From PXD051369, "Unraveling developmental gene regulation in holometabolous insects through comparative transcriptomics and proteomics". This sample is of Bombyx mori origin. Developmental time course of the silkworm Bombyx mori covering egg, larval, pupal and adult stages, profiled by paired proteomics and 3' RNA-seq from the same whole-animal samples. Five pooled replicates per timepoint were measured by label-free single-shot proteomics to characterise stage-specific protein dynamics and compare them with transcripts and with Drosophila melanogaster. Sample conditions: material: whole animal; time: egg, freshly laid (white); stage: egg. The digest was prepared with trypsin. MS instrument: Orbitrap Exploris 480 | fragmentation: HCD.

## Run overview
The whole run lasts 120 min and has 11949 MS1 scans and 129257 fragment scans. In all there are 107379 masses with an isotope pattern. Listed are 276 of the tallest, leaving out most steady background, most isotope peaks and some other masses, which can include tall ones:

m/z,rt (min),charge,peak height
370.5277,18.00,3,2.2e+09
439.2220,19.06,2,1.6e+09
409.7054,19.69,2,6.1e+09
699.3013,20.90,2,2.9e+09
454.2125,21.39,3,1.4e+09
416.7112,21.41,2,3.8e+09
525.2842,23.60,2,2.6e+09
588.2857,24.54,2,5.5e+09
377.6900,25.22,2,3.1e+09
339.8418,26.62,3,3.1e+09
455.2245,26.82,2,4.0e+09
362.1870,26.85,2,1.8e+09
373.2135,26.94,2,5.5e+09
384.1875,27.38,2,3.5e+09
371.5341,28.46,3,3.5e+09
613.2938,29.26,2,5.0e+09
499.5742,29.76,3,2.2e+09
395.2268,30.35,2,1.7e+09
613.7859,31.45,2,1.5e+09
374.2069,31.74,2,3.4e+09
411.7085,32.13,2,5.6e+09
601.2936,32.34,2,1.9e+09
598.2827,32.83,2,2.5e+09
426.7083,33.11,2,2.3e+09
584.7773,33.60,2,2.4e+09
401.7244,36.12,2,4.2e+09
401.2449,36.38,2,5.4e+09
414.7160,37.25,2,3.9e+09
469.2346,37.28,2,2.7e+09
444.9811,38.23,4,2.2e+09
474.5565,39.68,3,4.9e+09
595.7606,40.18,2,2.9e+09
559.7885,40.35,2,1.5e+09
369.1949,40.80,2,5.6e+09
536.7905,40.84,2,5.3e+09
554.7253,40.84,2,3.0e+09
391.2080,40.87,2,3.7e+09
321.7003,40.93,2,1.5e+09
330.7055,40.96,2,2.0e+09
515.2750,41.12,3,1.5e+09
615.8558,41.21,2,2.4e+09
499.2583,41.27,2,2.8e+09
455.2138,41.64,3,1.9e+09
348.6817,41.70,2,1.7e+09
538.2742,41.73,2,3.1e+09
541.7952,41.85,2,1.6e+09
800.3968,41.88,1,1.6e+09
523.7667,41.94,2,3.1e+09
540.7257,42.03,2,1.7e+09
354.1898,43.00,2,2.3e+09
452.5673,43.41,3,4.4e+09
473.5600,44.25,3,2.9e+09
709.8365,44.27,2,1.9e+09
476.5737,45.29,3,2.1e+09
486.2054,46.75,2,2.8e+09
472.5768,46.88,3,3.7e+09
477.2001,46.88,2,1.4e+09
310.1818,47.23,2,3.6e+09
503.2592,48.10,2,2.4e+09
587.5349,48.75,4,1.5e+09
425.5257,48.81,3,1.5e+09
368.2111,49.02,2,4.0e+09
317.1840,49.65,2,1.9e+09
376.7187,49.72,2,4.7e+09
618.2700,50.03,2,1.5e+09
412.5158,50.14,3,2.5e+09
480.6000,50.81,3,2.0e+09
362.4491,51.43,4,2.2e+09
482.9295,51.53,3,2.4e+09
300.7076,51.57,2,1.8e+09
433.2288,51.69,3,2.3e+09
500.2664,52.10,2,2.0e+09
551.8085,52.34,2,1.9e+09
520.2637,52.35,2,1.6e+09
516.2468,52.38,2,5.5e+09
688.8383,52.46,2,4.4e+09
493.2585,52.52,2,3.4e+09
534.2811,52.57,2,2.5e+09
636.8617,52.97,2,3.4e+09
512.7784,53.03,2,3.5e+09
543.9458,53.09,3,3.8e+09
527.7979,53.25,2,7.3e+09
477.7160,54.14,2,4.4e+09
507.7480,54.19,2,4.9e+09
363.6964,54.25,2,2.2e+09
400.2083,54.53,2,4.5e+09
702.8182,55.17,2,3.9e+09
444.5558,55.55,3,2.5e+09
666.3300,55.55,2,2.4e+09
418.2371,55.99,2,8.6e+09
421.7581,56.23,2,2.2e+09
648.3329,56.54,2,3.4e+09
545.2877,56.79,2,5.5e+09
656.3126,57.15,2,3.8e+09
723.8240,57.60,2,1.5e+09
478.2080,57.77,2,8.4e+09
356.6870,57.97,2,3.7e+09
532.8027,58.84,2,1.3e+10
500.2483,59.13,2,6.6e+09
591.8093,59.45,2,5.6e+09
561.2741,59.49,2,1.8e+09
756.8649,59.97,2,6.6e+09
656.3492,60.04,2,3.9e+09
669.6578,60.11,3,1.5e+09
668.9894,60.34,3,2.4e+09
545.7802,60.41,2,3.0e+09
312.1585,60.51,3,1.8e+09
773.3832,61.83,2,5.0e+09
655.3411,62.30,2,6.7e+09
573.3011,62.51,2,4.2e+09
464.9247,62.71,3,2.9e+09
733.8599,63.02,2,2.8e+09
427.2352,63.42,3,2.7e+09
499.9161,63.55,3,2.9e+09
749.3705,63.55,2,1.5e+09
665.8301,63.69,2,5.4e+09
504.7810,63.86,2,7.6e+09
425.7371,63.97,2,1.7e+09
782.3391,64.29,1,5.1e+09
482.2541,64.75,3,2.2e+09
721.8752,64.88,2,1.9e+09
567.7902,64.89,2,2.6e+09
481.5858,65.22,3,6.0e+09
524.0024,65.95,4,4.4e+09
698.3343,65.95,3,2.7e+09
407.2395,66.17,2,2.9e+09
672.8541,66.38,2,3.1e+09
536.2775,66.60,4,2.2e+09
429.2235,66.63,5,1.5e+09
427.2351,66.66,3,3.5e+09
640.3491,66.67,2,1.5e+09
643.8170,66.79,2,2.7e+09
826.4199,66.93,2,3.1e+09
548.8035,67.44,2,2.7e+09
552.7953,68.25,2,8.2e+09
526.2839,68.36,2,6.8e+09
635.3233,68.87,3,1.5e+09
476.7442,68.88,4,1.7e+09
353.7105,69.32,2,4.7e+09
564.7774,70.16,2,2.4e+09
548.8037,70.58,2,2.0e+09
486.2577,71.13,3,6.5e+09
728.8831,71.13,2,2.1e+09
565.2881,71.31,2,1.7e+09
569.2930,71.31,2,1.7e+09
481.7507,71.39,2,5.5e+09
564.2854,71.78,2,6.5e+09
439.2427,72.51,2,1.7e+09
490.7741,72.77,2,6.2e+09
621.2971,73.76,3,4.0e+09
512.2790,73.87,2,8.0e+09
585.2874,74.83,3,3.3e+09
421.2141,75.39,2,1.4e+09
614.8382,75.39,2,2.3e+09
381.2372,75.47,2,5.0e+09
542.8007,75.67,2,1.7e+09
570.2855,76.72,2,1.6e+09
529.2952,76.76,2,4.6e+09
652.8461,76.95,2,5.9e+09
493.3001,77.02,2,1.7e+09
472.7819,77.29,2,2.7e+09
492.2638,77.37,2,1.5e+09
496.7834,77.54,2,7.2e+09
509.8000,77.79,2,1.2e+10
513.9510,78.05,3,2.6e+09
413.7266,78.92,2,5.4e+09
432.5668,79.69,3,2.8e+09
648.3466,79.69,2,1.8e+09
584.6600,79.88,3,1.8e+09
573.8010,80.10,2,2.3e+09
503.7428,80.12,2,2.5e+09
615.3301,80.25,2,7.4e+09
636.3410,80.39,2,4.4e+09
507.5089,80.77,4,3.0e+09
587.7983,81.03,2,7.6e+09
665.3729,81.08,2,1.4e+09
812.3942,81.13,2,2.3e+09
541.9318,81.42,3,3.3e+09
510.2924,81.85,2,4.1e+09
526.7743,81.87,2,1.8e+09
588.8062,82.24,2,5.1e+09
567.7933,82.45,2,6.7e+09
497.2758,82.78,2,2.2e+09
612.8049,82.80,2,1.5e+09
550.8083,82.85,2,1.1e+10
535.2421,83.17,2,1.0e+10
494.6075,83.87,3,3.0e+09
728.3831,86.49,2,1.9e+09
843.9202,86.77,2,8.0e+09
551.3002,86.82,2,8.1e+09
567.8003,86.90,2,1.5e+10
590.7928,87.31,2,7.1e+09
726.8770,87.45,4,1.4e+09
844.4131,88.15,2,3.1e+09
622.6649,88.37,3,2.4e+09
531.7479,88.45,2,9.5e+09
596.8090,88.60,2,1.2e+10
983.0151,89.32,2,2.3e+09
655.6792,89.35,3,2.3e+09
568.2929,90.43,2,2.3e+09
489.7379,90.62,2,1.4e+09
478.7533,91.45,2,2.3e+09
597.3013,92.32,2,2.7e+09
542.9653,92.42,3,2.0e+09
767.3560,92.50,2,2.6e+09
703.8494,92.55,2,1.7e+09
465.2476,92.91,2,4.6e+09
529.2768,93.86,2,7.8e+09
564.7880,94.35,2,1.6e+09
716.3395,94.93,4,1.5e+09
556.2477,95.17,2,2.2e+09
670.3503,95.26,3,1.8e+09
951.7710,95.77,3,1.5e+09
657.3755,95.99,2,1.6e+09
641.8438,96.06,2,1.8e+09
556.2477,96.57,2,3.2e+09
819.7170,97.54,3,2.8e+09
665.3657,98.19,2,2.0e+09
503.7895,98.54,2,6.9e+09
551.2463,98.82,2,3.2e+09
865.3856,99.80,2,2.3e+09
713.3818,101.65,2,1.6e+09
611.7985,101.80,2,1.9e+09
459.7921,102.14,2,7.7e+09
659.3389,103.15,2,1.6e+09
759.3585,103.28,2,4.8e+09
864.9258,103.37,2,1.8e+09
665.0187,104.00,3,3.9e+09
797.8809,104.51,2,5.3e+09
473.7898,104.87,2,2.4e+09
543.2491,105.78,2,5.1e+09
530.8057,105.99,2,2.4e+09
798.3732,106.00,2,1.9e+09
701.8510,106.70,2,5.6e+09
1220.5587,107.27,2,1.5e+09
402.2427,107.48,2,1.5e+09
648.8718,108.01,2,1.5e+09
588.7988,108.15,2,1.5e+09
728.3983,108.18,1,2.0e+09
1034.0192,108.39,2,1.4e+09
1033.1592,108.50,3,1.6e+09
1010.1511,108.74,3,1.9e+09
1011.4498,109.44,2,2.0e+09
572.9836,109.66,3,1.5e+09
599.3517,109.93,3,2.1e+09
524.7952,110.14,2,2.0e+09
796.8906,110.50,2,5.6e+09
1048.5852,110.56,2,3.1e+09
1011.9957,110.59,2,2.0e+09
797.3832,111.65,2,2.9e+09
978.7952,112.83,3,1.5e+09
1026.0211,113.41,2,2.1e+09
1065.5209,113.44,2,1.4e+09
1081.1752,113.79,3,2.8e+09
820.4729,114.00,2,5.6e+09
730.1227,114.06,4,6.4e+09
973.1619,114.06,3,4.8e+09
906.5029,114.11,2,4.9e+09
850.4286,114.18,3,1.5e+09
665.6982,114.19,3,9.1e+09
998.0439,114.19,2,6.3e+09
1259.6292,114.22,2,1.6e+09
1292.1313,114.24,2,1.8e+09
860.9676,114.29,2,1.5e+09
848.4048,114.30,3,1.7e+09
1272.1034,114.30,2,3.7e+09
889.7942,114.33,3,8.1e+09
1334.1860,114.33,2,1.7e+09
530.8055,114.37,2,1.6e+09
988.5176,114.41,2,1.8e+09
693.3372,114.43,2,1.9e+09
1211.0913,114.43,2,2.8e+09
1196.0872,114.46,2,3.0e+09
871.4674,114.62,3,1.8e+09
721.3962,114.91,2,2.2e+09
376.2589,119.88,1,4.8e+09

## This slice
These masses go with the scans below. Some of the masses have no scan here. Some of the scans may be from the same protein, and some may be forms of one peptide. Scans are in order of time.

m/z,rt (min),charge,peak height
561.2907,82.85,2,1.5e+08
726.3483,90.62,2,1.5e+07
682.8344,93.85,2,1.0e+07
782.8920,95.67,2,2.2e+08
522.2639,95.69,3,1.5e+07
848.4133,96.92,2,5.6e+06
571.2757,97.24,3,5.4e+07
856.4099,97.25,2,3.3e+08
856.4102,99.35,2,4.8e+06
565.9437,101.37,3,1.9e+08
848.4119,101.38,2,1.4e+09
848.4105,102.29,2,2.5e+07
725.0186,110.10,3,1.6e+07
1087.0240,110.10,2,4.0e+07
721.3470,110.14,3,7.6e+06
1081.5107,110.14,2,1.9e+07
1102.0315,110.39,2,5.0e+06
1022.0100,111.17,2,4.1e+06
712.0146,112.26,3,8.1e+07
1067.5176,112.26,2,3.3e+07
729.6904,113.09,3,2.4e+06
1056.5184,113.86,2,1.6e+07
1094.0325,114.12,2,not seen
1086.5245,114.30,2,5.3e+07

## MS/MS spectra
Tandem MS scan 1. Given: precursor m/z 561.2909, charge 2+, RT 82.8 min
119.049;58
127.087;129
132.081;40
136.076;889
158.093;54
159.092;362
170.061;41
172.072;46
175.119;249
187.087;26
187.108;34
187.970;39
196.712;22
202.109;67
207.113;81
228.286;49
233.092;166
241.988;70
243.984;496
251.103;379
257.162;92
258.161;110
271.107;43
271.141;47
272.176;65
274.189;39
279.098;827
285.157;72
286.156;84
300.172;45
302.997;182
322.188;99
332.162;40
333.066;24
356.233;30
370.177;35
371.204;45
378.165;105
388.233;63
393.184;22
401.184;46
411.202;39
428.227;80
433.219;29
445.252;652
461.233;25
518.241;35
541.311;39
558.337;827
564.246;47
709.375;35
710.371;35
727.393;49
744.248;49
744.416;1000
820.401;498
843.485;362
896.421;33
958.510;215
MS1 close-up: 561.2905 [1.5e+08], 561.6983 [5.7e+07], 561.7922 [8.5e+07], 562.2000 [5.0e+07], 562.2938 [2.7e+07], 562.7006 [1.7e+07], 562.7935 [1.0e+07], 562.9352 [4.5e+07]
Call: YDVWLGNVR [0.99]
Explained peaks:
136.08  imm Y
158.09  y1-NH3
159.09  imm W
172.07  internal-GN
175.12  y1
251.10  a2
257.16  y2-NH3
258.16  internal-VW-CO
271.14  internal-GNV
272.18  internal-WL-CO
274.19  y2
279.10  b2
285.16  internal-LGN
286.16  internal-VW
300.17  internal-WL
371.20  y3-NH3
378.17  b3
388.23  y3
401.18  internal-DVW
428.23  y4-NH3
445.25  y4
541.31  y5-NH3
558.34  y5
564.25  b4
727.39  y6-NH3
744.42  y6
843.49  y7
958.51  y8

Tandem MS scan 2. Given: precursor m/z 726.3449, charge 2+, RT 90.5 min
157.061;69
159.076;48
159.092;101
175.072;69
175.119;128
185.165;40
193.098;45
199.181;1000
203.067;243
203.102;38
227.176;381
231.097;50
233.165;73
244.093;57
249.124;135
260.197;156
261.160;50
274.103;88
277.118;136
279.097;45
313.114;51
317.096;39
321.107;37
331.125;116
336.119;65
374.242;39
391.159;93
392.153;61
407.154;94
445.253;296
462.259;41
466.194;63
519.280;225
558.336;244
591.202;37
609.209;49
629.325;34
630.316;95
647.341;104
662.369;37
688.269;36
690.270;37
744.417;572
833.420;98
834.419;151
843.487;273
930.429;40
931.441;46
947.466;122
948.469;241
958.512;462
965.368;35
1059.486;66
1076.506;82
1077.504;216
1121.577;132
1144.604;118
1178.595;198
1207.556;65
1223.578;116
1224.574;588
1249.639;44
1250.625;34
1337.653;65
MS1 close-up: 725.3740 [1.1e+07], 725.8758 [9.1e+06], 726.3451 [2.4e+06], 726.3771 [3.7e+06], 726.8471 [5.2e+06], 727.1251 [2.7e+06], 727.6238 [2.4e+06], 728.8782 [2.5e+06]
Against scan 1, this peptide measures about 330.11 Da heavier. The peaks in common include that scan's y1, y4, y5, y6, y7 and y8.
Call: SDAGYDVWLGNVR [0.90]
Explained peaks:
159.09  imm W
175.07  a2
175.12  y1
203.07  b2
244.09  internal-DAG
274.10  b3
313.11  b4-H2O
331.13  b4
336.12  internal-GYD
407.15  internal-DAGY
445.25  y4
558.34  y5
591.20  b6-H2O
690.27  b7-H2O
744.42  y6
843.49  y7
958.51  y8
1121.58  y9
1178.60  y10
1249.64  y11

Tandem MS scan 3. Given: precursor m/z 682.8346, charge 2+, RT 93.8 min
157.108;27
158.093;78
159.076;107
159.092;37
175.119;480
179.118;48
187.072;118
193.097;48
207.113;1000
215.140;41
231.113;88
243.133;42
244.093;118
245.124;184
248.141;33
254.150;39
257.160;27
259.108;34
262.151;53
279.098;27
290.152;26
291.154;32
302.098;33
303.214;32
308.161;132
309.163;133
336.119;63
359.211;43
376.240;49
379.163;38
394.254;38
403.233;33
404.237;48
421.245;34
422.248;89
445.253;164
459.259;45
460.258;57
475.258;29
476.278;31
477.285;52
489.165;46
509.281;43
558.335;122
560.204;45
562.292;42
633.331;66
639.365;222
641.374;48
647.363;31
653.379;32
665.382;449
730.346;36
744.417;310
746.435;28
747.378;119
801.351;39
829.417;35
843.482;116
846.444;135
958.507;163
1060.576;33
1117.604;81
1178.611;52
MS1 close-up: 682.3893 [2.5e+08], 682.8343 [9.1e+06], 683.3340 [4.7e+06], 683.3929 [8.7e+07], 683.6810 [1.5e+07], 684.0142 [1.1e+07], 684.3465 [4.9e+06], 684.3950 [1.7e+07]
Compared with scan 2, the neutral mass is about 87.02 Da lighter. Shared peaks include scan 2's y1, y4, y5, y6, y7, y8 and y10.
Call: DAGYDVWLGNVR [0.99]
Explained peaks:
157.11  y1-H2O
158.09  y1-NH3
159.08  a2
159.09  imm W
175.12  y1
187.07  b2
244.09  b3
257.16  y2-NH3
336.12  internal-GYD
422.25  y7++
445.25  y4
558.34  y5
744.42  y6
843.48  y7
958.51  y8
1178.61  y10

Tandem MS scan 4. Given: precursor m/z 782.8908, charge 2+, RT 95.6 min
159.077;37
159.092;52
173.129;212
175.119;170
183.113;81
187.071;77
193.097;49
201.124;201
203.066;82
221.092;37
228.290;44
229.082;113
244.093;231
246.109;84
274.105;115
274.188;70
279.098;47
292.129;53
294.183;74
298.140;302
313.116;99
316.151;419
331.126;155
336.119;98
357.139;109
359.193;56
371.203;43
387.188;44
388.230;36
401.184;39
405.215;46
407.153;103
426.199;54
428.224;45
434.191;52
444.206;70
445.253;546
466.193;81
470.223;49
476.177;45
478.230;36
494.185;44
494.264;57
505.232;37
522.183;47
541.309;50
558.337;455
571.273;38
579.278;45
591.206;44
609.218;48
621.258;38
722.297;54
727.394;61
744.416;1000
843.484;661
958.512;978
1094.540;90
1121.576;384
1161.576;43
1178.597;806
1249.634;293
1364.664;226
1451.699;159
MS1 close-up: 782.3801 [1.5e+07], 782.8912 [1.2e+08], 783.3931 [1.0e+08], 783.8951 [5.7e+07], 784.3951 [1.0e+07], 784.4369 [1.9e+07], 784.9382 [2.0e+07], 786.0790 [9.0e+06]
Relative to scan 2, the neutral mass is about 113.09 Da heavier. The peaks in common include scan 2's y4, y5, y6, y7, y8, y9, y10 and y11. Moved by the same mass: scan 2's b2 to 316.15 (b3 here), b3 to 387.19 (b4 here), b4 to 444.21 (b5 here).
Call: LSDAGYDVWLGNVR [0.99]
Explained peaks:
159.08  internal-DA-CO
159.09  imm W
173.13  a2
175.12  y1
183.11  b2-H2O
187.07  internal-DA
193.10  internal-GY-CO
201.12  b2
203.07  internal-SD
221.09  internal-GY
244.09  internal-DAG
274.11  internal-SDA
274.19  y2
279.10  internal-YD
292.13  internal-AGY
298.14  b3-H2O
316.15  b3
331.13  internal-SDAG
336.12  internal-GYD
359.19  a4
371.20  y3-NH3
387.19  b4
388.23  y3
401.18  internal-DVW
426.20  b5-H2O
428.22  y4-NH3
444.21  b5
445.25  y4
541.31  y5-NH3
558.34  y5
722.30  b7
727.39  y6-NH3
744.42  y6
843.48  y7
958.51  y8
1121.58  y9
1161.58  y10-NH3
1178.60  y10
1249.63  y11
1364.66  y12
1451.70  y13

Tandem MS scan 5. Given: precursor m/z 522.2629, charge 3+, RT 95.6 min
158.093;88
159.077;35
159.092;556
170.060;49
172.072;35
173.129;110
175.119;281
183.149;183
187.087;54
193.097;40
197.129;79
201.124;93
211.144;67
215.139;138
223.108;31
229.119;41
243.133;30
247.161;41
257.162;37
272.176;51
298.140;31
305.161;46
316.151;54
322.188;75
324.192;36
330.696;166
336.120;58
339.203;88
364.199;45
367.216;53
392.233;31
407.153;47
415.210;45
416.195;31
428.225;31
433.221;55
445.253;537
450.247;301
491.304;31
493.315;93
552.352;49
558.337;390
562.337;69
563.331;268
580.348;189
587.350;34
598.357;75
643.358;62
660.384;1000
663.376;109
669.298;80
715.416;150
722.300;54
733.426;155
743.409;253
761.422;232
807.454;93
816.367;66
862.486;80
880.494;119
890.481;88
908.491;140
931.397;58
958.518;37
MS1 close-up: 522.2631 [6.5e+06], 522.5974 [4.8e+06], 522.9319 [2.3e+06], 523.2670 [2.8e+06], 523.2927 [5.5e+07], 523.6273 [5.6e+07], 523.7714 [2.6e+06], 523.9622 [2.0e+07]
The same neutral mass as scan 4, at another charge and at about the same time. The peaks in common include that scan's b2, b3, b7, y1, y4, y5 and y8.
Call: LSDAGYDVWLGNVR [0.99]
Explained peaks:
158.09  y1-NH3
159.09  imm W
173.13  a2
175.12  y1
201.12  b2
257.16  y2-NH3
298.14  b3-H2O
316.15  b3
336.12  internal-GYD
364.20  y6-NH3++
428.23  y4-NH3
445.25  y4
558.34  y5
722.30  b7
958.52  y8

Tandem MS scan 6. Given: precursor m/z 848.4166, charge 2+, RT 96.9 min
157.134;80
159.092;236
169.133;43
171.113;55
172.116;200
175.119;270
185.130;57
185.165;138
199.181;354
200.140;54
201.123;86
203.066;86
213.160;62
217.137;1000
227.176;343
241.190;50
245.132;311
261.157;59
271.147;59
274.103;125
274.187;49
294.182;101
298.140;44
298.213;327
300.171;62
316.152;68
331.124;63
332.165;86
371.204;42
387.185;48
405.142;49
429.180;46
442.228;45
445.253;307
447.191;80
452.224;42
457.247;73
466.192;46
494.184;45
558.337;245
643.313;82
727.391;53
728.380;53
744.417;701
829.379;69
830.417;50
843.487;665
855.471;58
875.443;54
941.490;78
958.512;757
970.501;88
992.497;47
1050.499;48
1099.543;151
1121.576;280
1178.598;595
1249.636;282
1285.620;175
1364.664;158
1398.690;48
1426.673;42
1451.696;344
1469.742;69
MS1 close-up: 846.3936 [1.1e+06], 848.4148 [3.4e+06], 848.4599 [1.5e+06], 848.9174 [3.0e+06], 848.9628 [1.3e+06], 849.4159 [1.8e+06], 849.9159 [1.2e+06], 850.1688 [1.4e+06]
Compared with scan 4, this peptide measures about 131.05 Da heavier. Recurring here: that scan's y6, y7, y8, y9, y10, y11, y12 and y13. Moved by the same mass: scan 4's b3 to 447.19 (b4 here).
Call: MLSDAGYDVWLGNVR [0.99]
Explained peaks:
159.09  imm W
171.11  internal-LG
175.12  y1
201.12  internal-LS
203.07  internal-SD
217.14  a2
245.13  b2
274.10  internal-SDA
274.19  y2
298.14  internal-LSD-H2O
300.17  internal-WL
316.15  internal-LSD
331.12  internal-SDAG
332.17  b3
371.20  y3-NH3
387.19  internal-LSDA
429.18  b4-H2O
445.25  y4
447.19  b4
558.34  y5
727.39  y6-NH3
744.42  y6
843.49  y7
941.49  y8-NH3
958.51  y8
1121.58  y9
1178.60  y10
1249.64  y11
1364.66  y12
1451.70  y13

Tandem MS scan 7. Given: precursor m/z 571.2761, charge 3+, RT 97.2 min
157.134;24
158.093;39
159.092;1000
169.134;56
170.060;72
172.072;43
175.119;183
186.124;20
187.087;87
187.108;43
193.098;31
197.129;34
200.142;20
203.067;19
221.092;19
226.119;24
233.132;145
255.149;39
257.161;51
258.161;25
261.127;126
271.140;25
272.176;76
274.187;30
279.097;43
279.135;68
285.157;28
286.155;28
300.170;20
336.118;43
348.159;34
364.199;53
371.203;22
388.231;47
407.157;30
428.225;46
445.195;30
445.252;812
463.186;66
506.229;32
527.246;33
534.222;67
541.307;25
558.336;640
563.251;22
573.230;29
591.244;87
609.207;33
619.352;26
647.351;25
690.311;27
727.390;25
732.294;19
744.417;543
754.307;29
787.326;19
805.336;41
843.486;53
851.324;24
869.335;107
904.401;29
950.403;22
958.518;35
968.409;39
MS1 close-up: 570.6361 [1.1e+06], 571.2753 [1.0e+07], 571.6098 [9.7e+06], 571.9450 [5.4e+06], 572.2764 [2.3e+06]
Compared with scan 6, this peptide measures about 15.99 Da heavier. Shared peaks include scan 6's y1, y2, y4, y5, y6, y7 and y8. Shifted by that mass: that scan's b2 to 261.13, b3 to 348.16, b4 to 463.19.
Call: M[+15.9949]LSDAGYDVWLGNVR [0.99]
Explained peaks:
158.09  y1-NH3
159.09  imm W
172.07  internal-GN
175.12  y1
193.10  internal-GY-CO
197.13  b2-CH4SO
203.07  internal-SD
221.09  internal-GY
233.13  a2
257.16  y2-NH3
258.16  internal-VW-CO
261.13  b2
271.14  internal-GNV
272.18  internal-WL-CO
274.19  y2
279.10  internal-YD
285.16  internal-LGN
286.16  internal-VW
300.17  internal-WL
336.12  internal-GYD
348.16  b3
364.20  y6-NH3++
371.20  y3-NH3
388.23  y3
407.16  internal-DAGY
428.23  y4-NH3
445.25  y4
463.19  b4
506.23  a5
527.25  b6-CH4SO
534.22  b5
541.31  y5-NH3
558.34  y5
563.25  a6
573.23  b6-H2O
591.24  b6
690.31  b7-CH4SO
727.39  y6-NH3
744.42  y6
754.31  b7
805.34  b8-CH4SO
843.49  y7
851.32  b8-H2O
869.34  b8
904.40  b9-CH4SO
958.52  y8
968.41  b9

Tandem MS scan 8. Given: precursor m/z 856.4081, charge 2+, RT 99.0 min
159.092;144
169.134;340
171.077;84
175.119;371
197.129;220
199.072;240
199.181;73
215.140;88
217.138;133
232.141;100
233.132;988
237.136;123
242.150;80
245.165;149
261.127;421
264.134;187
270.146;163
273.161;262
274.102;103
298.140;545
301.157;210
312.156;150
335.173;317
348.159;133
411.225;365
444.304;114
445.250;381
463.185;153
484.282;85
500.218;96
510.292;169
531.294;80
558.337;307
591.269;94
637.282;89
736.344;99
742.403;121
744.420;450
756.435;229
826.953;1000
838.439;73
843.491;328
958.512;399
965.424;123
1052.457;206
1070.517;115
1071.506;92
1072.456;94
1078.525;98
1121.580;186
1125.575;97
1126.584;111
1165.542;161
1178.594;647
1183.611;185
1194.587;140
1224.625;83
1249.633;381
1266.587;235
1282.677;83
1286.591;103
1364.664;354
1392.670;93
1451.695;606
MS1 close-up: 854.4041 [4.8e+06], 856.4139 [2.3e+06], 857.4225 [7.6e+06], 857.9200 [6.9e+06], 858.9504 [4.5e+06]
The same neutral mass as scan 7, at another charge, but 2 min later. Shared peaks include scan 7's b3, b4, y1, y4, y5, y6, y7 and y8.
Call: M[+15.9949]LSDAGYDVWLGNVR [0.99]
Explained peaks:
159.09  imm W
175.12  y1
197.13  b2-CH4SO
233.13  a2
261.13  b2
274.10  internal-SDA
348.16  b3
445.25  y4
463.19  b4
558.34  y5
744.42  y6
843.49  y7
958.51  y8
1121.58  y9
1178.59  y10
1249.63  y11
1364.66  y12
1451.70  y13

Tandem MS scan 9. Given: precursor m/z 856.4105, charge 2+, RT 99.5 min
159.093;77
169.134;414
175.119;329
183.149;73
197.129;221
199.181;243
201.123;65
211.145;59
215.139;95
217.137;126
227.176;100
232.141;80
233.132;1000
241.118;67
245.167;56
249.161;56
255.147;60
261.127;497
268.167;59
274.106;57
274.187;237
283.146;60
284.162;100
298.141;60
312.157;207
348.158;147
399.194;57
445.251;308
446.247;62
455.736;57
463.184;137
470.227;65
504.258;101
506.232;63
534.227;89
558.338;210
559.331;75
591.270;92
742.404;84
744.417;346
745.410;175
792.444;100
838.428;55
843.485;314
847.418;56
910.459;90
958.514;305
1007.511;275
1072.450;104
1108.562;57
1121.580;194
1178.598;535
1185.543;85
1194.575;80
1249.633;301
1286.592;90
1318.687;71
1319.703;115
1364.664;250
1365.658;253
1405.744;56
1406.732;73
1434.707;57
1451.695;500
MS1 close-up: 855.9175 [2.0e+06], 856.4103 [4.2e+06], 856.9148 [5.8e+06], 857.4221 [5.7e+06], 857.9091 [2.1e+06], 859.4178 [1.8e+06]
The same neutral mass as scan 7, in a different charge state, but 2 min later. Shared peaks include that scan's b5, y1, y2, y4, y5, y6, y7 and y8.
Call: M[+15.9949]LSDAGYDVWLGNVR [0.99]
Explained peaks:
159.09  imm W
175.12  y1
197.13  b2-CH4SO
201.12  internal-LS
233.13  a2
261.13  b2
274.11  internal-SDA
274.19  y2
284.16  b3-CH4SO
348.16  b3
445.25  y4
463.18  b4
470.23  b5-CH4SO
506.23  a5
534.23  b5
558.34  y5
744.42  y6
843.49  y7
958.51  y8
1121.58  y9
1178.60  y10
1249.63  y11
1364.66  y12
1365.66  y12 isotope
1451.70  y13

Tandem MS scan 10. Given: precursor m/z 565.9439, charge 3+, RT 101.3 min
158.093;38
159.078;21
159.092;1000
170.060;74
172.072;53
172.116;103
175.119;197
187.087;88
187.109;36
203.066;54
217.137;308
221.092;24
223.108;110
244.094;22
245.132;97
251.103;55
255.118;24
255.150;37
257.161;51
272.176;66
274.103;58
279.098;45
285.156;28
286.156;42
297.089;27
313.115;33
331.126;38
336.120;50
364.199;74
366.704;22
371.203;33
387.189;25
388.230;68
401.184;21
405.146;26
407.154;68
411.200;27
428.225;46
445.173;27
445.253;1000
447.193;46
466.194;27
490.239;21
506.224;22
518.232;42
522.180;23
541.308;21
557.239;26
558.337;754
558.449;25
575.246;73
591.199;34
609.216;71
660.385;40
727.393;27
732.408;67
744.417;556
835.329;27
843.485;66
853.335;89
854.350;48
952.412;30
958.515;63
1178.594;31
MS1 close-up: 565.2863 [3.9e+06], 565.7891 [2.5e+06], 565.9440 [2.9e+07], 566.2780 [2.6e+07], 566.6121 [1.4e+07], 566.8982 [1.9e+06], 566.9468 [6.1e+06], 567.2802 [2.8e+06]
The same neutral mass as scan 6, in a different charge state, but 4 min later. Shared peaks include scan 6's b4, y1, y4, y5, y6, y7, y8 and y10.
Call: MLSDAGYDVWLGNVR [0.99]
Explained peaks:
158.09  y1-NH3
159.09  imm W
172.07  internal-GN
175.12  y1
203.07  internal-SD
217.14  a2
221.09  internal-GY
244.09  internal-DAG
245.13  b2
251.10  internal-YD-CO
257.16  y2-NH3
274.10  internal-SDA
279.10  internal-YD
285.16  internal-LGN
286.16  internal-VW
331.13  internal-SDAG
336.12  internal-GYD
364.20  y6-NH3++
371.20  y3-NH3
387.19  internal-LSDA
388.23  y3
401.18  internal-DVW
407.15  internal-DAGY
428.23  y4-NH3
445.25  y4
447.19  b4
518.23  b5
541.31  y5-NH3
557.24  b6-H2O
558.34  y5
575.25  b6
727.39  y6-NH3
744.42  y6
835.33  b8-H2O
843.49  y7
853.34  b8
952.41  b9
958.52  y8
1178.59  y10

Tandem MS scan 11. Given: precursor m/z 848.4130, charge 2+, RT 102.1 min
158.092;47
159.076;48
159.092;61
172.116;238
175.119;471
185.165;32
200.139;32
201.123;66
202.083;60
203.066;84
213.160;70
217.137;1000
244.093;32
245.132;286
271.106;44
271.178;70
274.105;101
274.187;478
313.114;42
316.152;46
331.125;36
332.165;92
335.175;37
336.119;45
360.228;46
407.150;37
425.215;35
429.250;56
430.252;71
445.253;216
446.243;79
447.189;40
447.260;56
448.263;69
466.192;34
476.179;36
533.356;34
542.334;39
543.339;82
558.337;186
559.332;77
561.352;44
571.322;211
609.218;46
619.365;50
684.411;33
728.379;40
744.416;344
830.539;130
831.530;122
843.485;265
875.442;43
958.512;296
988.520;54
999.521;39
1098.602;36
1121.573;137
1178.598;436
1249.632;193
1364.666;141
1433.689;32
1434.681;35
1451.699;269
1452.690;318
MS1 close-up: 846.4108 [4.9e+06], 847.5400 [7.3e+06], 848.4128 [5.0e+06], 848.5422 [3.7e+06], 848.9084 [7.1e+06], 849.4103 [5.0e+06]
Same neutral mass as scan 10, at another charge. Shared peaks include that scan's b4, y1, y4, y5, y6, y7, y8 and y10.
Call: MLSDAGYDVWLGNVR [0.99]
Explained peaks:
158.09  y1-NH3
159.09  imm W
175.12  y1
201.12  internal-LS
203.07  internal-SD
217.14  a2
244.09  internal-DAG
245.13  b2
274.11  internal-SDA
274.19  y2
316.15  internal-LSD
331.13  internal-SDAG
332.17  b3
336.12  internal-GYD
445.25  y4
447.19  b4
558.34  y5
744.42  y6
843.49  y7
958.51  y8
1121.57  y9
1178.60  y10
1249.63  y11
1364.67  y12
1433.69  y13-H2O
1434.68  y13-H2O isotope
1451.70  y13
1452.69  y13 isotope

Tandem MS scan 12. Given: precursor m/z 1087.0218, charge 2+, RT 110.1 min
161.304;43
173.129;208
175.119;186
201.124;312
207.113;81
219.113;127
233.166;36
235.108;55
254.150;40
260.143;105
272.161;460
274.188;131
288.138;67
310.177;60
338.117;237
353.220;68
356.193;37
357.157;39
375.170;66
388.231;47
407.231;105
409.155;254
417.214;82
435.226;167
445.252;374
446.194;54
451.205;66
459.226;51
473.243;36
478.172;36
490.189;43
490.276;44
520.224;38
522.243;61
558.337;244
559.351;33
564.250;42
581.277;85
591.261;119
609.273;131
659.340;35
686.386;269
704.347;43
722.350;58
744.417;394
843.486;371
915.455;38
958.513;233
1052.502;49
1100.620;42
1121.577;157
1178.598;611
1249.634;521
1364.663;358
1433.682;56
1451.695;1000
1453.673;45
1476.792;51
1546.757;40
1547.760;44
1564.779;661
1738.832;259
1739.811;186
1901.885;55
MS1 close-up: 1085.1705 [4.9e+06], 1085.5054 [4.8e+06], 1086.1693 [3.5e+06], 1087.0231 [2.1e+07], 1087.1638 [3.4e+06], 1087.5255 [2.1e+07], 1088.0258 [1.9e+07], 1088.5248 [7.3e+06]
Call: none found

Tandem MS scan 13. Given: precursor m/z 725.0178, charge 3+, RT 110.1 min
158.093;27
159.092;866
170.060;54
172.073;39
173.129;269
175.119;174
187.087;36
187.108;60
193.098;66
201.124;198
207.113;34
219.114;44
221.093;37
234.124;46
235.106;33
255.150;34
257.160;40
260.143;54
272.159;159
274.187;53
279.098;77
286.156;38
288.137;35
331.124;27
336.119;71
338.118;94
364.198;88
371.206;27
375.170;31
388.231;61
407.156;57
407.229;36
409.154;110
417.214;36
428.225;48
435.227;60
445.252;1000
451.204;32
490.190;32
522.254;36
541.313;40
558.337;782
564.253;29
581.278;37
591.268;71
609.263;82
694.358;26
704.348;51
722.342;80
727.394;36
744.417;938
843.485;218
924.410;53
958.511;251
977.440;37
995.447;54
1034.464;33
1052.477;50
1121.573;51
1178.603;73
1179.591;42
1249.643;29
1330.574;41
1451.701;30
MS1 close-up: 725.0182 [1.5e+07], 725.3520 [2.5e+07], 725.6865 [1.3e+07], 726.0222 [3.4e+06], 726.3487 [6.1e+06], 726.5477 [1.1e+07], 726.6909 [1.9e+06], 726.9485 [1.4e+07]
Call: no peptide assigned

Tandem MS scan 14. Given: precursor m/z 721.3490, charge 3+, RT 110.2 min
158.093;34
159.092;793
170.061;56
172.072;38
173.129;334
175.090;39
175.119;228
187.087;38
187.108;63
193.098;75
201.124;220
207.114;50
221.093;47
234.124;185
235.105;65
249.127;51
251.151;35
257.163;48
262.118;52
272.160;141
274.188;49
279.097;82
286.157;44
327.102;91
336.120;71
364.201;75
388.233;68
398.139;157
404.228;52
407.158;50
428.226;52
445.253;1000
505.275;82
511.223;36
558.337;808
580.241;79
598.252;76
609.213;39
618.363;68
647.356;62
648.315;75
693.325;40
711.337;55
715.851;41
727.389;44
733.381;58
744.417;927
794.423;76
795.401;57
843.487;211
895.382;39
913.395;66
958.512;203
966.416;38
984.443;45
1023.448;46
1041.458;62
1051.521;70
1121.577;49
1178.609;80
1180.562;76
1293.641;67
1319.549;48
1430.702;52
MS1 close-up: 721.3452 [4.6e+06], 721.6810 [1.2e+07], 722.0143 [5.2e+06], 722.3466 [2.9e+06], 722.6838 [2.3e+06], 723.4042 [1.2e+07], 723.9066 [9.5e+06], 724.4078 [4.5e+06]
Compared with scan 6, this peptide measures about 466.21 Da heavier. Shared peaks include that scan's y2, y4, y5, y6, y7, y8, y9 and y10. Shifted by that mass: scan 6's b2 to 711.34 (b6 here), b4 to 913.40 (b8 here).
Call: SLAYM[+31.9898]LSDAGYDVWLGNVR [0.90]
Explained peaks:
158.09  y1-NH3
159.09  imm W
172.07  internal-GN
173.13  a2
175.12  y1
193.10  internal-GY-CO
201.12  b2
221.09  internal-GY
257.16  y2-NH3
272.16  b3
274.19  y2
279.10  internal-YD
286.16  internal-VW
327.10  internal-YM[+31.9898]
336.12  internal-GYD
364.20  y6-NH3++
388.23  y3
398.14  internal-AYM[+31.9898]
407.16  internal-DAGY
428.23  y4-NH3
445.25  y4
511.22  internal-LAYM[+31.9898]
558.34  y5
580.24  b5-H2O
598.25  b5
693.33  b6-H2O
711.34  b6
727.39  y6-NH3
744.42  y6
843.49  y7
895.38  b8-H2O
913.40  b8
958.51  y8
984.44  b9
1023.45  b10-H2O
1041.46  b10
1121.58  y9
1178.61  y10
1319.55  b12

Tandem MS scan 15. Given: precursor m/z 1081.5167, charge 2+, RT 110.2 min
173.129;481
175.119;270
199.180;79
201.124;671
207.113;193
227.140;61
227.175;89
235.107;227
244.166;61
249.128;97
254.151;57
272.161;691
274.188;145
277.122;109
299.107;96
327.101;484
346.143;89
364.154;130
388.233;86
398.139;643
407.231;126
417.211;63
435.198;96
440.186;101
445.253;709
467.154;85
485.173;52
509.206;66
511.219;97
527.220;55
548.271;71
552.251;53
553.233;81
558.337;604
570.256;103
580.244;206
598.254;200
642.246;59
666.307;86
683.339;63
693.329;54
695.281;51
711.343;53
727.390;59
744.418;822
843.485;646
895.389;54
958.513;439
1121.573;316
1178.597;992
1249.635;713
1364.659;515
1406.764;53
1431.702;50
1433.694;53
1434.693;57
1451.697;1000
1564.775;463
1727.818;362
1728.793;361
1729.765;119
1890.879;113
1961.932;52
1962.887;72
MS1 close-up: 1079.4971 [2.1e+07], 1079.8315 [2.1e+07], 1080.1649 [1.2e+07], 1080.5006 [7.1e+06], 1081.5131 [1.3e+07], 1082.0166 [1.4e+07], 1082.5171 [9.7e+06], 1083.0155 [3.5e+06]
Same neutral mass as scan 14, at another charge and at about the same time. Shared peaks include that scan's y3, y4, y5, y6, y7, y8, y9 and y10.
Call: SLAYM[+31.9898]LSDAGYDVWLGNVR [0.90]
Explained peaks:
173.13  a2
175.12  y1
201.12  b2
207.11  internal-AY-CO
235.11  internal-AY
244.17  a3
249.13  internal-M[+31.9898]L-CO
254.15  b3-H2O
272.16  b3
274.19  y2
277.12  internal-M[+31.9898]L
299.11  internal-YM[+31.9898]-CO
327.10  internal-YM[+31.9898]
346.14  internal-M[+31.9898]LS-H2O
364.15  internal-M[+31.9898]LS
388.23  y3
398.14  internal-AYM[+31.9898]
417.21  b4-H2O
440.19  internal-YM[+31.9898]L
445.25  y4
511.22  internal-LAYM[+31.9898]
527.22  internal-YM[+31.9898]LS
558.34  y5
570.26  a5
580.24  b5-H2O
598.25  b5
693.33  b6-H2O
711.34  b6
727.39  y6-NH3
744.42  y6
843.49  y7
895.39  b8-H2O
958.51  y8
1121.57  y9
1178.60  y10
1249.64  y11
1364.66  y12
1433.69  y13-H2O
1434.69  y13-H2O isotope
1451.70  y13
1564.78  y14
1727.82  y15
1890.88  y16

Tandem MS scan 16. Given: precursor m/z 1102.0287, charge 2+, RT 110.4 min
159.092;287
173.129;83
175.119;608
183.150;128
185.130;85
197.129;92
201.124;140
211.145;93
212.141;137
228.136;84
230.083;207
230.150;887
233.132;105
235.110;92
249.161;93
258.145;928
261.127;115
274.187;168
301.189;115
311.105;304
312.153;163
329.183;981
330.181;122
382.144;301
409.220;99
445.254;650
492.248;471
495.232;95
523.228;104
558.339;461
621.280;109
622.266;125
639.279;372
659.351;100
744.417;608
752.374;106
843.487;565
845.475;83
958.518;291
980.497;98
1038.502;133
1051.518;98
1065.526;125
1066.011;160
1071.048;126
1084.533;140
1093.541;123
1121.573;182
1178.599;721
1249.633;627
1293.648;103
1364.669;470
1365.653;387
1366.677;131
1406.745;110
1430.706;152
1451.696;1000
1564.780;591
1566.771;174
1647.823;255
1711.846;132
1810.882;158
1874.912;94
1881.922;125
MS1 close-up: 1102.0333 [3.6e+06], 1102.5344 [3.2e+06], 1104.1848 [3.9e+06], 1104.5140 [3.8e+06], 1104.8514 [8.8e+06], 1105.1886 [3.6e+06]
Compared with scan 7, this peptide measures about 491.24 Da heavier. Recurring here: that scan's y1, y2, y4, y5, y6, y7 and y8. Shifted by that mass: that scan's b2 to 752.37 (b6 here).
Call: [+57.0215]-SLAYM[+15.9949]LSDAGYDVWLGNVR [0.70]
Explained peaks:
159.09  imm W
173.13  internal-LS-CO
175.12  y1
185.13  internal-LA
201.12  internal-LS
230.15  a2
233.13  internal-M[+15.9949]L-CO
235.11  internal-AY
258.15  b2
261.13  internal-M[+15.9949]L
274.19  y2
301.19  a3
311.11  internal-YM[+15.9949]
329.18  b3
382.14  internal-AYM[+15.9949]
445.25  y4
492.25  b4
495.23  internal-LAYM[+15.9949]
558.34  y5
621.28  b5-H2O
639.28  b5
744.42  y6
752.37  b6
843.49  y7
958.52  y8
1121.57  y9
1178.60  y10
1249.63  y11
1364.67  y12
1451.70  y13
1564.78  y14
1647.82  y15-CH4SO
1810.88  y16-CH4SO
1881.92  y17-CH4SO

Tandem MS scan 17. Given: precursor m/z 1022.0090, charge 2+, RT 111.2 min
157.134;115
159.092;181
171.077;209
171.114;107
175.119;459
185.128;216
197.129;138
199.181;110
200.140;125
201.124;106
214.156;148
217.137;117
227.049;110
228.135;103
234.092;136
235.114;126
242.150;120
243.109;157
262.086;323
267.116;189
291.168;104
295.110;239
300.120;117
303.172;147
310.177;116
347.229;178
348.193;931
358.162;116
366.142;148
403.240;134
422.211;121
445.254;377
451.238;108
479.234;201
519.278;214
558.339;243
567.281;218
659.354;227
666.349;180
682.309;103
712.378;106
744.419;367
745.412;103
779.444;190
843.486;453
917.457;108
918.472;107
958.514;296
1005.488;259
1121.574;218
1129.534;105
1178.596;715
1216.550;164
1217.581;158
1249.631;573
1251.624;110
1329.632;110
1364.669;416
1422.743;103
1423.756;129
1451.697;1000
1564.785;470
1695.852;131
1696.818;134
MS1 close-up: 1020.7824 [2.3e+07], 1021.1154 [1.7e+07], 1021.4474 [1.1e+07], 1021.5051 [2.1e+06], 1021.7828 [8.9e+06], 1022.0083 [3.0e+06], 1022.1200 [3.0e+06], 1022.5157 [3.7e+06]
Against scan 6, this peptide measures about 347.18 Da heavier. Recurring here: that scan's y6, y7, y8, y9, y10, y11, y12 and y13.
Call: LAYMLSDAGYDVWLGNVR [0.99]
Explained peaks:
157.13  a2
159.09  imm W
171.11  internal-LG
175.12  y1
185.13  b2
201.12  internal-LS
267.12  internal-YM-CO
295.11  internal-YM
348.19  b3
445.25  y4
451.24  a4
479.23  b4
558.34  y5
744.42  y6
843.49  y7
958.51  y8
1121.57  y9
1178.60  y10
1249.63  y11
1364.67  y12
1451.70  y13
1564.79  y14

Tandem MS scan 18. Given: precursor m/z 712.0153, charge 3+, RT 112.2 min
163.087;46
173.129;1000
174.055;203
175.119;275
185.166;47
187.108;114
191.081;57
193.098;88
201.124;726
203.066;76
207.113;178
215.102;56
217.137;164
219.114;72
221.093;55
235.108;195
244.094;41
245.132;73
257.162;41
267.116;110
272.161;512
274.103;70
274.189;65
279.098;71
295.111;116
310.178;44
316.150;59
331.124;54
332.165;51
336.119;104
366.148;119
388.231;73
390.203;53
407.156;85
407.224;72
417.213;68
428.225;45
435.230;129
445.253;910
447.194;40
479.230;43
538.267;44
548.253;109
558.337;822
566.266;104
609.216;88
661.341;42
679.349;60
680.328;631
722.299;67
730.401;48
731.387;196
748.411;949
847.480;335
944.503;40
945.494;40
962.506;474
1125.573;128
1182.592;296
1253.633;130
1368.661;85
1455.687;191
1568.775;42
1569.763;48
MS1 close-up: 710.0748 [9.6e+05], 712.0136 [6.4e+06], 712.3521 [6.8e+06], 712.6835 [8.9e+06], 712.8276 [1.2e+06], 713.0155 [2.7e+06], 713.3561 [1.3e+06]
Against scan 15, this peptide measures about 27.99 Da lighter. Recurring here: scan 15's b2, b3, y1, y2, y3, y4 and y5.
Call: SLAYMLSDAGYDVW[+3.9949]LGNVR [0.90]
Explained peaks:
173.13  a2
175.12  y1
187.11  internal-DV-CO
193.10  internal-GY-CO
201.12  b2
203.07  internal-SD
207.11  internal-AY-CO
215.10  internal-DV
217.14  internal-ML-CO
221.09  internal-GY
235.11  internal-AY
244.09  internal-DAG
245.13  internal-ML
257.16  y2-NH3
267.12  internal-YM-CO
272.16  b3
274.10  internal-SDA
274.19  y2
279.10  internal-YD
295.11  internal-YM
316.15  internal-LSD
331.12  internal-SDAG
332.17  internal-MLS
336.12  internal-GYD
366.15  internal-AYM
388.23  y3
407.16  internal-DAGY
417.21  b4-H2O
428.23  y4-NH3
445.25  y4
447.19  internal-MLSD
479.23  internal-LAYM
538.27  a5
548.25  b5-H2O
558.34  y5
566.27  b5
661.34  b6-H2O
679.35  b6
731.39  y6-NH3
748.41  y6
847.48  y7
944.50  y8-H2O
962.51  y8
1125.57  y9
1182.59  y10
1253.63  y11
1368.66  y12
1455.69  y13
1568.78  y14

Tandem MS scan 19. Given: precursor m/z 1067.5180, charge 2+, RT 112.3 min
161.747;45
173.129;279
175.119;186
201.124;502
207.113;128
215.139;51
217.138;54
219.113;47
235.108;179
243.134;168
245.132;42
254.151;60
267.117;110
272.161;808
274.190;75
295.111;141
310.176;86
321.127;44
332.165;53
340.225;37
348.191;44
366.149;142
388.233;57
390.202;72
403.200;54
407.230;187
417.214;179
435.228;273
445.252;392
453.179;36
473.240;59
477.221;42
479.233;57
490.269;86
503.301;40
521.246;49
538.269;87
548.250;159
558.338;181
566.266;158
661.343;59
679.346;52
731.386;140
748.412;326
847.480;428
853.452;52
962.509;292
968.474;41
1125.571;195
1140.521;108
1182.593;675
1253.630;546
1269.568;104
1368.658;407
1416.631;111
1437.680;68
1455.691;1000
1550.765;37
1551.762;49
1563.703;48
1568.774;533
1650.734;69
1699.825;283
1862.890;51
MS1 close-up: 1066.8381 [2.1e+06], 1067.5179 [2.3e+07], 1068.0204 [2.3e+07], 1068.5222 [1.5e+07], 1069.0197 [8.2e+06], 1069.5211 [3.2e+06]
The same neutral mass as scan 18, in a different charge state and at about the same time. Recurring here: scan 18's y7, y8, y9, y10, y11, y12, y13 and y14.
Call: SLAYMLSDAGYDVW[+3.9949]LGNVR [0.90]
Explained peaks:
173.13  a2
175.12  y1
201.12  b2
207.11  internal-AY-CO
217.14  internal-ML-CO
235.11  internal-AY
245.13  internal-ML
254.15  b3-H2O
267.12  internal-YM-CO
272.16  b3
274.19  y2
295.11  internal-YM
332.17  internal-MLS
348.19  internal-LAY
366.15  internal-AYM
388.23  y3
407.23  a4
417.21  b4-H2O
435.23  b4
445.25  y4
479.23  internal-LAYM
538.27  a5
548.25  b5-H2O
558.34  y5
566.27  b5
661.34  b6-H2O
679.35  b6
731.39  y6-NH3
748.41  y6
847.48  y7
962.51  y8
1125.57  y9
1182.59  y10
1253.63  y11
1368.66  y12
1437.68  y13-H2O
1455.69  y13
1550.77  y14-H2O
1551.76  y14-H2O isotope
1568.77  y14
1699.83  y15
1862.89  y16

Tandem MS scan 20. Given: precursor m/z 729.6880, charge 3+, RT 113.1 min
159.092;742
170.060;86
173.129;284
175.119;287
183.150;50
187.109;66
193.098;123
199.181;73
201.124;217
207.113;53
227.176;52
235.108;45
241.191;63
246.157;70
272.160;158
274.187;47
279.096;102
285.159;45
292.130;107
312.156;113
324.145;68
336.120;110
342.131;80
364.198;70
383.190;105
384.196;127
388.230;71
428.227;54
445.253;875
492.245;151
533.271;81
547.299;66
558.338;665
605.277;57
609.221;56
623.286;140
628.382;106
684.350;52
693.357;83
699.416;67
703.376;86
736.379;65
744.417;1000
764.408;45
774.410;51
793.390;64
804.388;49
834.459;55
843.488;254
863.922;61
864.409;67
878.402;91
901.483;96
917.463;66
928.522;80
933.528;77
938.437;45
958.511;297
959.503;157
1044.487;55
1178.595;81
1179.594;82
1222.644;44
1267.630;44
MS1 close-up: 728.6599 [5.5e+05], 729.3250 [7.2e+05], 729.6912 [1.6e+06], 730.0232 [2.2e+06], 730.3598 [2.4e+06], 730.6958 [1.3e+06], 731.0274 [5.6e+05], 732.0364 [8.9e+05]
Call: SLAYM[+57.0215]LSDAGYDVWLGNVR [0.45]
Explained peaks:
159.09  imm W
173.13  a2
175.12  y1
201.12  b2
207.11  internal-AY-CO
235.11  internal-AY
272.16  b3
274.19  y2
279.10  internal-YD
292.13  internal-AGY
336.12  internal-GYD
364.20  y6-NH3++
388.23  y3
428.23  y4-NH3
445.25  y4
558.34  y5
605.28  b5-H2O
623.29  b5
736.38  b6
744.42  y6
843.49  y7
938.44  b8
958.51  y8
1178.60  y10
1179.59  y10 isotope

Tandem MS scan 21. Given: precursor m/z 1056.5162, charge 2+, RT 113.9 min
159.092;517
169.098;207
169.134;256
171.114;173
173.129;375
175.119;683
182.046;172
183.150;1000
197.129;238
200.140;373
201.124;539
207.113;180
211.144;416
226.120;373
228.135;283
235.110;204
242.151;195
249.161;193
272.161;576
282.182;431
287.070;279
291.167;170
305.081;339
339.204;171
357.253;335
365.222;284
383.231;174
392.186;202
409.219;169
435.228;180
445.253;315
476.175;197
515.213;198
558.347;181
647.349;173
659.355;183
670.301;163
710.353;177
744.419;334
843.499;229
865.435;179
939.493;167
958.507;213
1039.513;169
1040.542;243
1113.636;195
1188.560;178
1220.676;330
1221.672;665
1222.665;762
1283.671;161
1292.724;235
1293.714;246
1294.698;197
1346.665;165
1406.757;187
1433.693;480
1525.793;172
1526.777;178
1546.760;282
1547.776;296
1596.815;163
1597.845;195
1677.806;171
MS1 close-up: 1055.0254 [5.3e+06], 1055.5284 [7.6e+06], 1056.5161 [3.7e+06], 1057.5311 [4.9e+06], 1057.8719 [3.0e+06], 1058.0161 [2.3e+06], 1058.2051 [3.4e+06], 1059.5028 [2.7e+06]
Against scan 19, this peptide measures about 22.00 Da lighter. The peaks in common include that scan's b2, b3, b4, y1, y4 and y5. Moved by the same mass: that scan's y12 to 1346.67, y13 to 1433.69, y14 to 1546.76, y15 to 1677.81.
Call: SLAYMLSD[-18.0106]AGYDVWLGNVR [0.75] or SLAYMLSDAGYD[-18.0106]VWLGNVR [0.05]
The doubt is over which residue is modified.
Explained peaks, taking the likeliest candidate:
159.09  imm W
173.13  a2
175.12  y1
201.12  b2
272.16  b3
435.23  b4
445.25  y4
558.35  y5
744.42  y6
843.50  y7
958.51  y8
1346.67  y12
1433.69  y13
1546.76  y14
1547.78  y14 isotope
1677.81  y15

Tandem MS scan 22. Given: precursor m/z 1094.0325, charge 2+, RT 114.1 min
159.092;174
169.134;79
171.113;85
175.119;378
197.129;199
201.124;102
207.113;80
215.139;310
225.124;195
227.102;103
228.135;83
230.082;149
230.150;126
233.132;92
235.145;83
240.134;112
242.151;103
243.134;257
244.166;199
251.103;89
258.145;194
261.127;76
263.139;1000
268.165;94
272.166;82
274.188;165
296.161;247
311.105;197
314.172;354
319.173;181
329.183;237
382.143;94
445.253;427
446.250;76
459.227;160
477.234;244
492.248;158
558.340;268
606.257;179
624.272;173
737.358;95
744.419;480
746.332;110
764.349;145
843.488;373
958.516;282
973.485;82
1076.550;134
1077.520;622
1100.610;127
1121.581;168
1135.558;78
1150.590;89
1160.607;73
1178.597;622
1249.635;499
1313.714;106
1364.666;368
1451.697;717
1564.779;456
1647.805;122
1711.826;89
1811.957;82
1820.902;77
Compared with scan 14, the neutral mass is about 25.03 Da heavier. The peaks in common include that scan's y2, y4, y5, y6, y7, y8, y9 and y10.
Call: [+57.0215]-SLAYMLSDAGYDVWLGNVR [0.60]
Explained peaks:
159.09  imm W
171.11  internal-LG
175.12  y1
201.12  internal-LS
230.15  a2
240.13  b2-H2O
258.15  b2
274.19  y2
329.18  b3
445.25  y4
492.25  b4
558.34  y5
744.42  y6
843.49  y7
958.52  y8
1121.58  y9
1178.60  y10
1249.64  y11
1364.67  y12
1451.70  y13
1564.78  y14

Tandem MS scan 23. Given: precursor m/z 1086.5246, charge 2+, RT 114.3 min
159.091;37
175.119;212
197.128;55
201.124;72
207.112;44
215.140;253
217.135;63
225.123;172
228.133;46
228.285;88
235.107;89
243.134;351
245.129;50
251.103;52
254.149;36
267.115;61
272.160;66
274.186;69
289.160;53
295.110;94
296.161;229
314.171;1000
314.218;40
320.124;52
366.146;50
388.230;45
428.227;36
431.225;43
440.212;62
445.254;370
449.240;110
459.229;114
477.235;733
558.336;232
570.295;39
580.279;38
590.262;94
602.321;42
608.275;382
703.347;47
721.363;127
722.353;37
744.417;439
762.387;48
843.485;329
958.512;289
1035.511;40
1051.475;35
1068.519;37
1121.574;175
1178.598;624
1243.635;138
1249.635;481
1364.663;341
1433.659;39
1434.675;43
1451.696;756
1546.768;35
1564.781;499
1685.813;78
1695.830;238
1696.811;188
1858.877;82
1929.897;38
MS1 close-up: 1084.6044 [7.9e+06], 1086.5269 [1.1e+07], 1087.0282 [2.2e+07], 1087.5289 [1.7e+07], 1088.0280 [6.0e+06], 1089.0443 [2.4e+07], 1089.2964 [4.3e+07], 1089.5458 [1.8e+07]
Relative to scan 14, this peptide measures about 10.01 Da heavier. Shared peaks include that scan's y3, y4, y5, y6, y7, y8, y9 and y10. Shifted by that mass: scan 14's b5 to 608.28, b6 to 721.36, b10 to 1051.48.
Call: [+42.0106]-SLAYMLSDAGYDVWLGNVR [0.85]
Explained peaks:
159.09  imm W
175.12  y1
201.12  internal-LS
207.11  internal-AY-CO
215.14  a2
225.12  b2-H2O
235.11  internal-AY
243.13  b2
267.12  internal-YM-CO
274.19  y2
295.11  internal-YM
296.16  b3-H2O
314.17  b3
366.15  internal-AYM
388.23  y3
428.23  y4-NH3
445.25  y4
449.24  a4
459.23  b4-H2O
477.24  b4
558.34  y5
580.28  a5
590.26  b5-H2O
608.28  b5
703.35  b6-H2O
721.36  b6
744.42  y6
843.49  y7
958.51  y8
1051.48  b10
1121.57  y9
1178.60  y10
1249.64  y11
1364.66  y12
1434.68  y13-NH3
1451.70  y13
1546.77  y14-H2O
1564.78  y14
1695.83  y15
1858.88  y16

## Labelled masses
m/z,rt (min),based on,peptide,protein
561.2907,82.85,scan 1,YDVWLGNVR,Egg-specific protein (Q17219)
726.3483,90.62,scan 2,SDAGYDVWLGNVR,Egg-specific protein (Q17219)
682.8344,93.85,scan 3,DAGYDVWLGNVR,Egg-specific protein (Q17219)
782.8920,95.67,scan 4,LSDAGYDVWLGNVR,Egg-specific protein (Q17219)
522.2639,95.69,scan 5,LSDAGYDVWLGNVR,Egg-specific protein (Q17219)
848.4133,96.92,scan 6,MLSDAGYDVWLGNVR,Egg-specific protein (Q17219)
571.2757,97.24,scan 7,M[+15.9949]LSDAGYDVWLGNVR,Egg-specific protein (Q17219)
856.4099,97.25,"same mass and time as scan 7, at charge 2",M[+15.9949]LSDAGYDVWLGNVR,Egg-specific protein (Q17219)
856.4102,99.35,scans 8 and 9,M[+15.9949]LSDAGYDVWLGNVR,Egg-specific protein (Q17219)
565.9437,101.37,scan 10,MLSDAGYDVWLGNVR,Egg-specific protein (Q17219)
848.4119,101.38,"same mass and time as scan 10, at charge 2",MLSDAGYDVWLGNVR,Egg-specific protein (Q17219)
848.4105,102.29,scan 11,MLSDAGYDVWLGNVR,Egg-specific protein (Q17219)
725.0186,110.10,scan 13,unknown,-
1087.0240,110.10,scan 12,unknown,-
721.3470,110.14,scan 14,SLAYM[+31.9898]LSDAGYDVWLGNVR,Egg-specific protein (Q17219)
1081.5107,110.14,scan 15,SLAYM[+31.9898]LSDAGYDVWLGNVR,Egg-specific protein (Q17219)
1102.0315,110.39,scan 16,[+57.0215]-SLAYM[+15.9949]LSDAGYDVWLGNVR (uncertain),"Egg-specific protein (Q17219), if the peptide is right"
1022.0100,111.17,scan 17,LAYMLSDAGYDVWLGNVR,Egg-specific protein (Q17219)
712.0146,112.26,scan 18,SLAYMLSDAGYDVW[+3.9949]LGNVR,Egg-specific protein (Q17219)
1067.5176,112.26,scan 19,SLAYMLSDAGYDVW[+3.9949]LGNVR,Egg-specific protein (Q17219)
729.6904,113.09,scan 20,SLAYM[+57.0215]LSDAGYDVWLGNVR (only a guess),"Egg-specific protein (Q17219), if the peptide is right"
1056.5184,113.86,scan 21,SLAYMLSD[-18.0106]AGYDVWLGNVR (uncertain),"Egg-specific protein (Q17219), if the peptide is right"
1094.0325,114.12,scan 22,[+57.0215]-SLAYMLSDAGYDVWLGNVR (uncertain),"Egg-specific protein (Q17219), if the peptide is right"
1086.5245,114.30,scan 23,[+42.0106]-SLAYMLSDAGYDVWLGNVR,Egg-specific protein (Q17219)

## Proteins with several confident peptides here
- Scans 1, 2, 3, 4, 5, 6, 7, 8, 9, 10, 11, 14, 15, 17, 18, 19 and 23: 7 peptides of Egg-specific protein (693022, Q17219). These scans cover residues 257-275 of its 559 residues. Scans 16, 20, 21 and 22 may belong here too.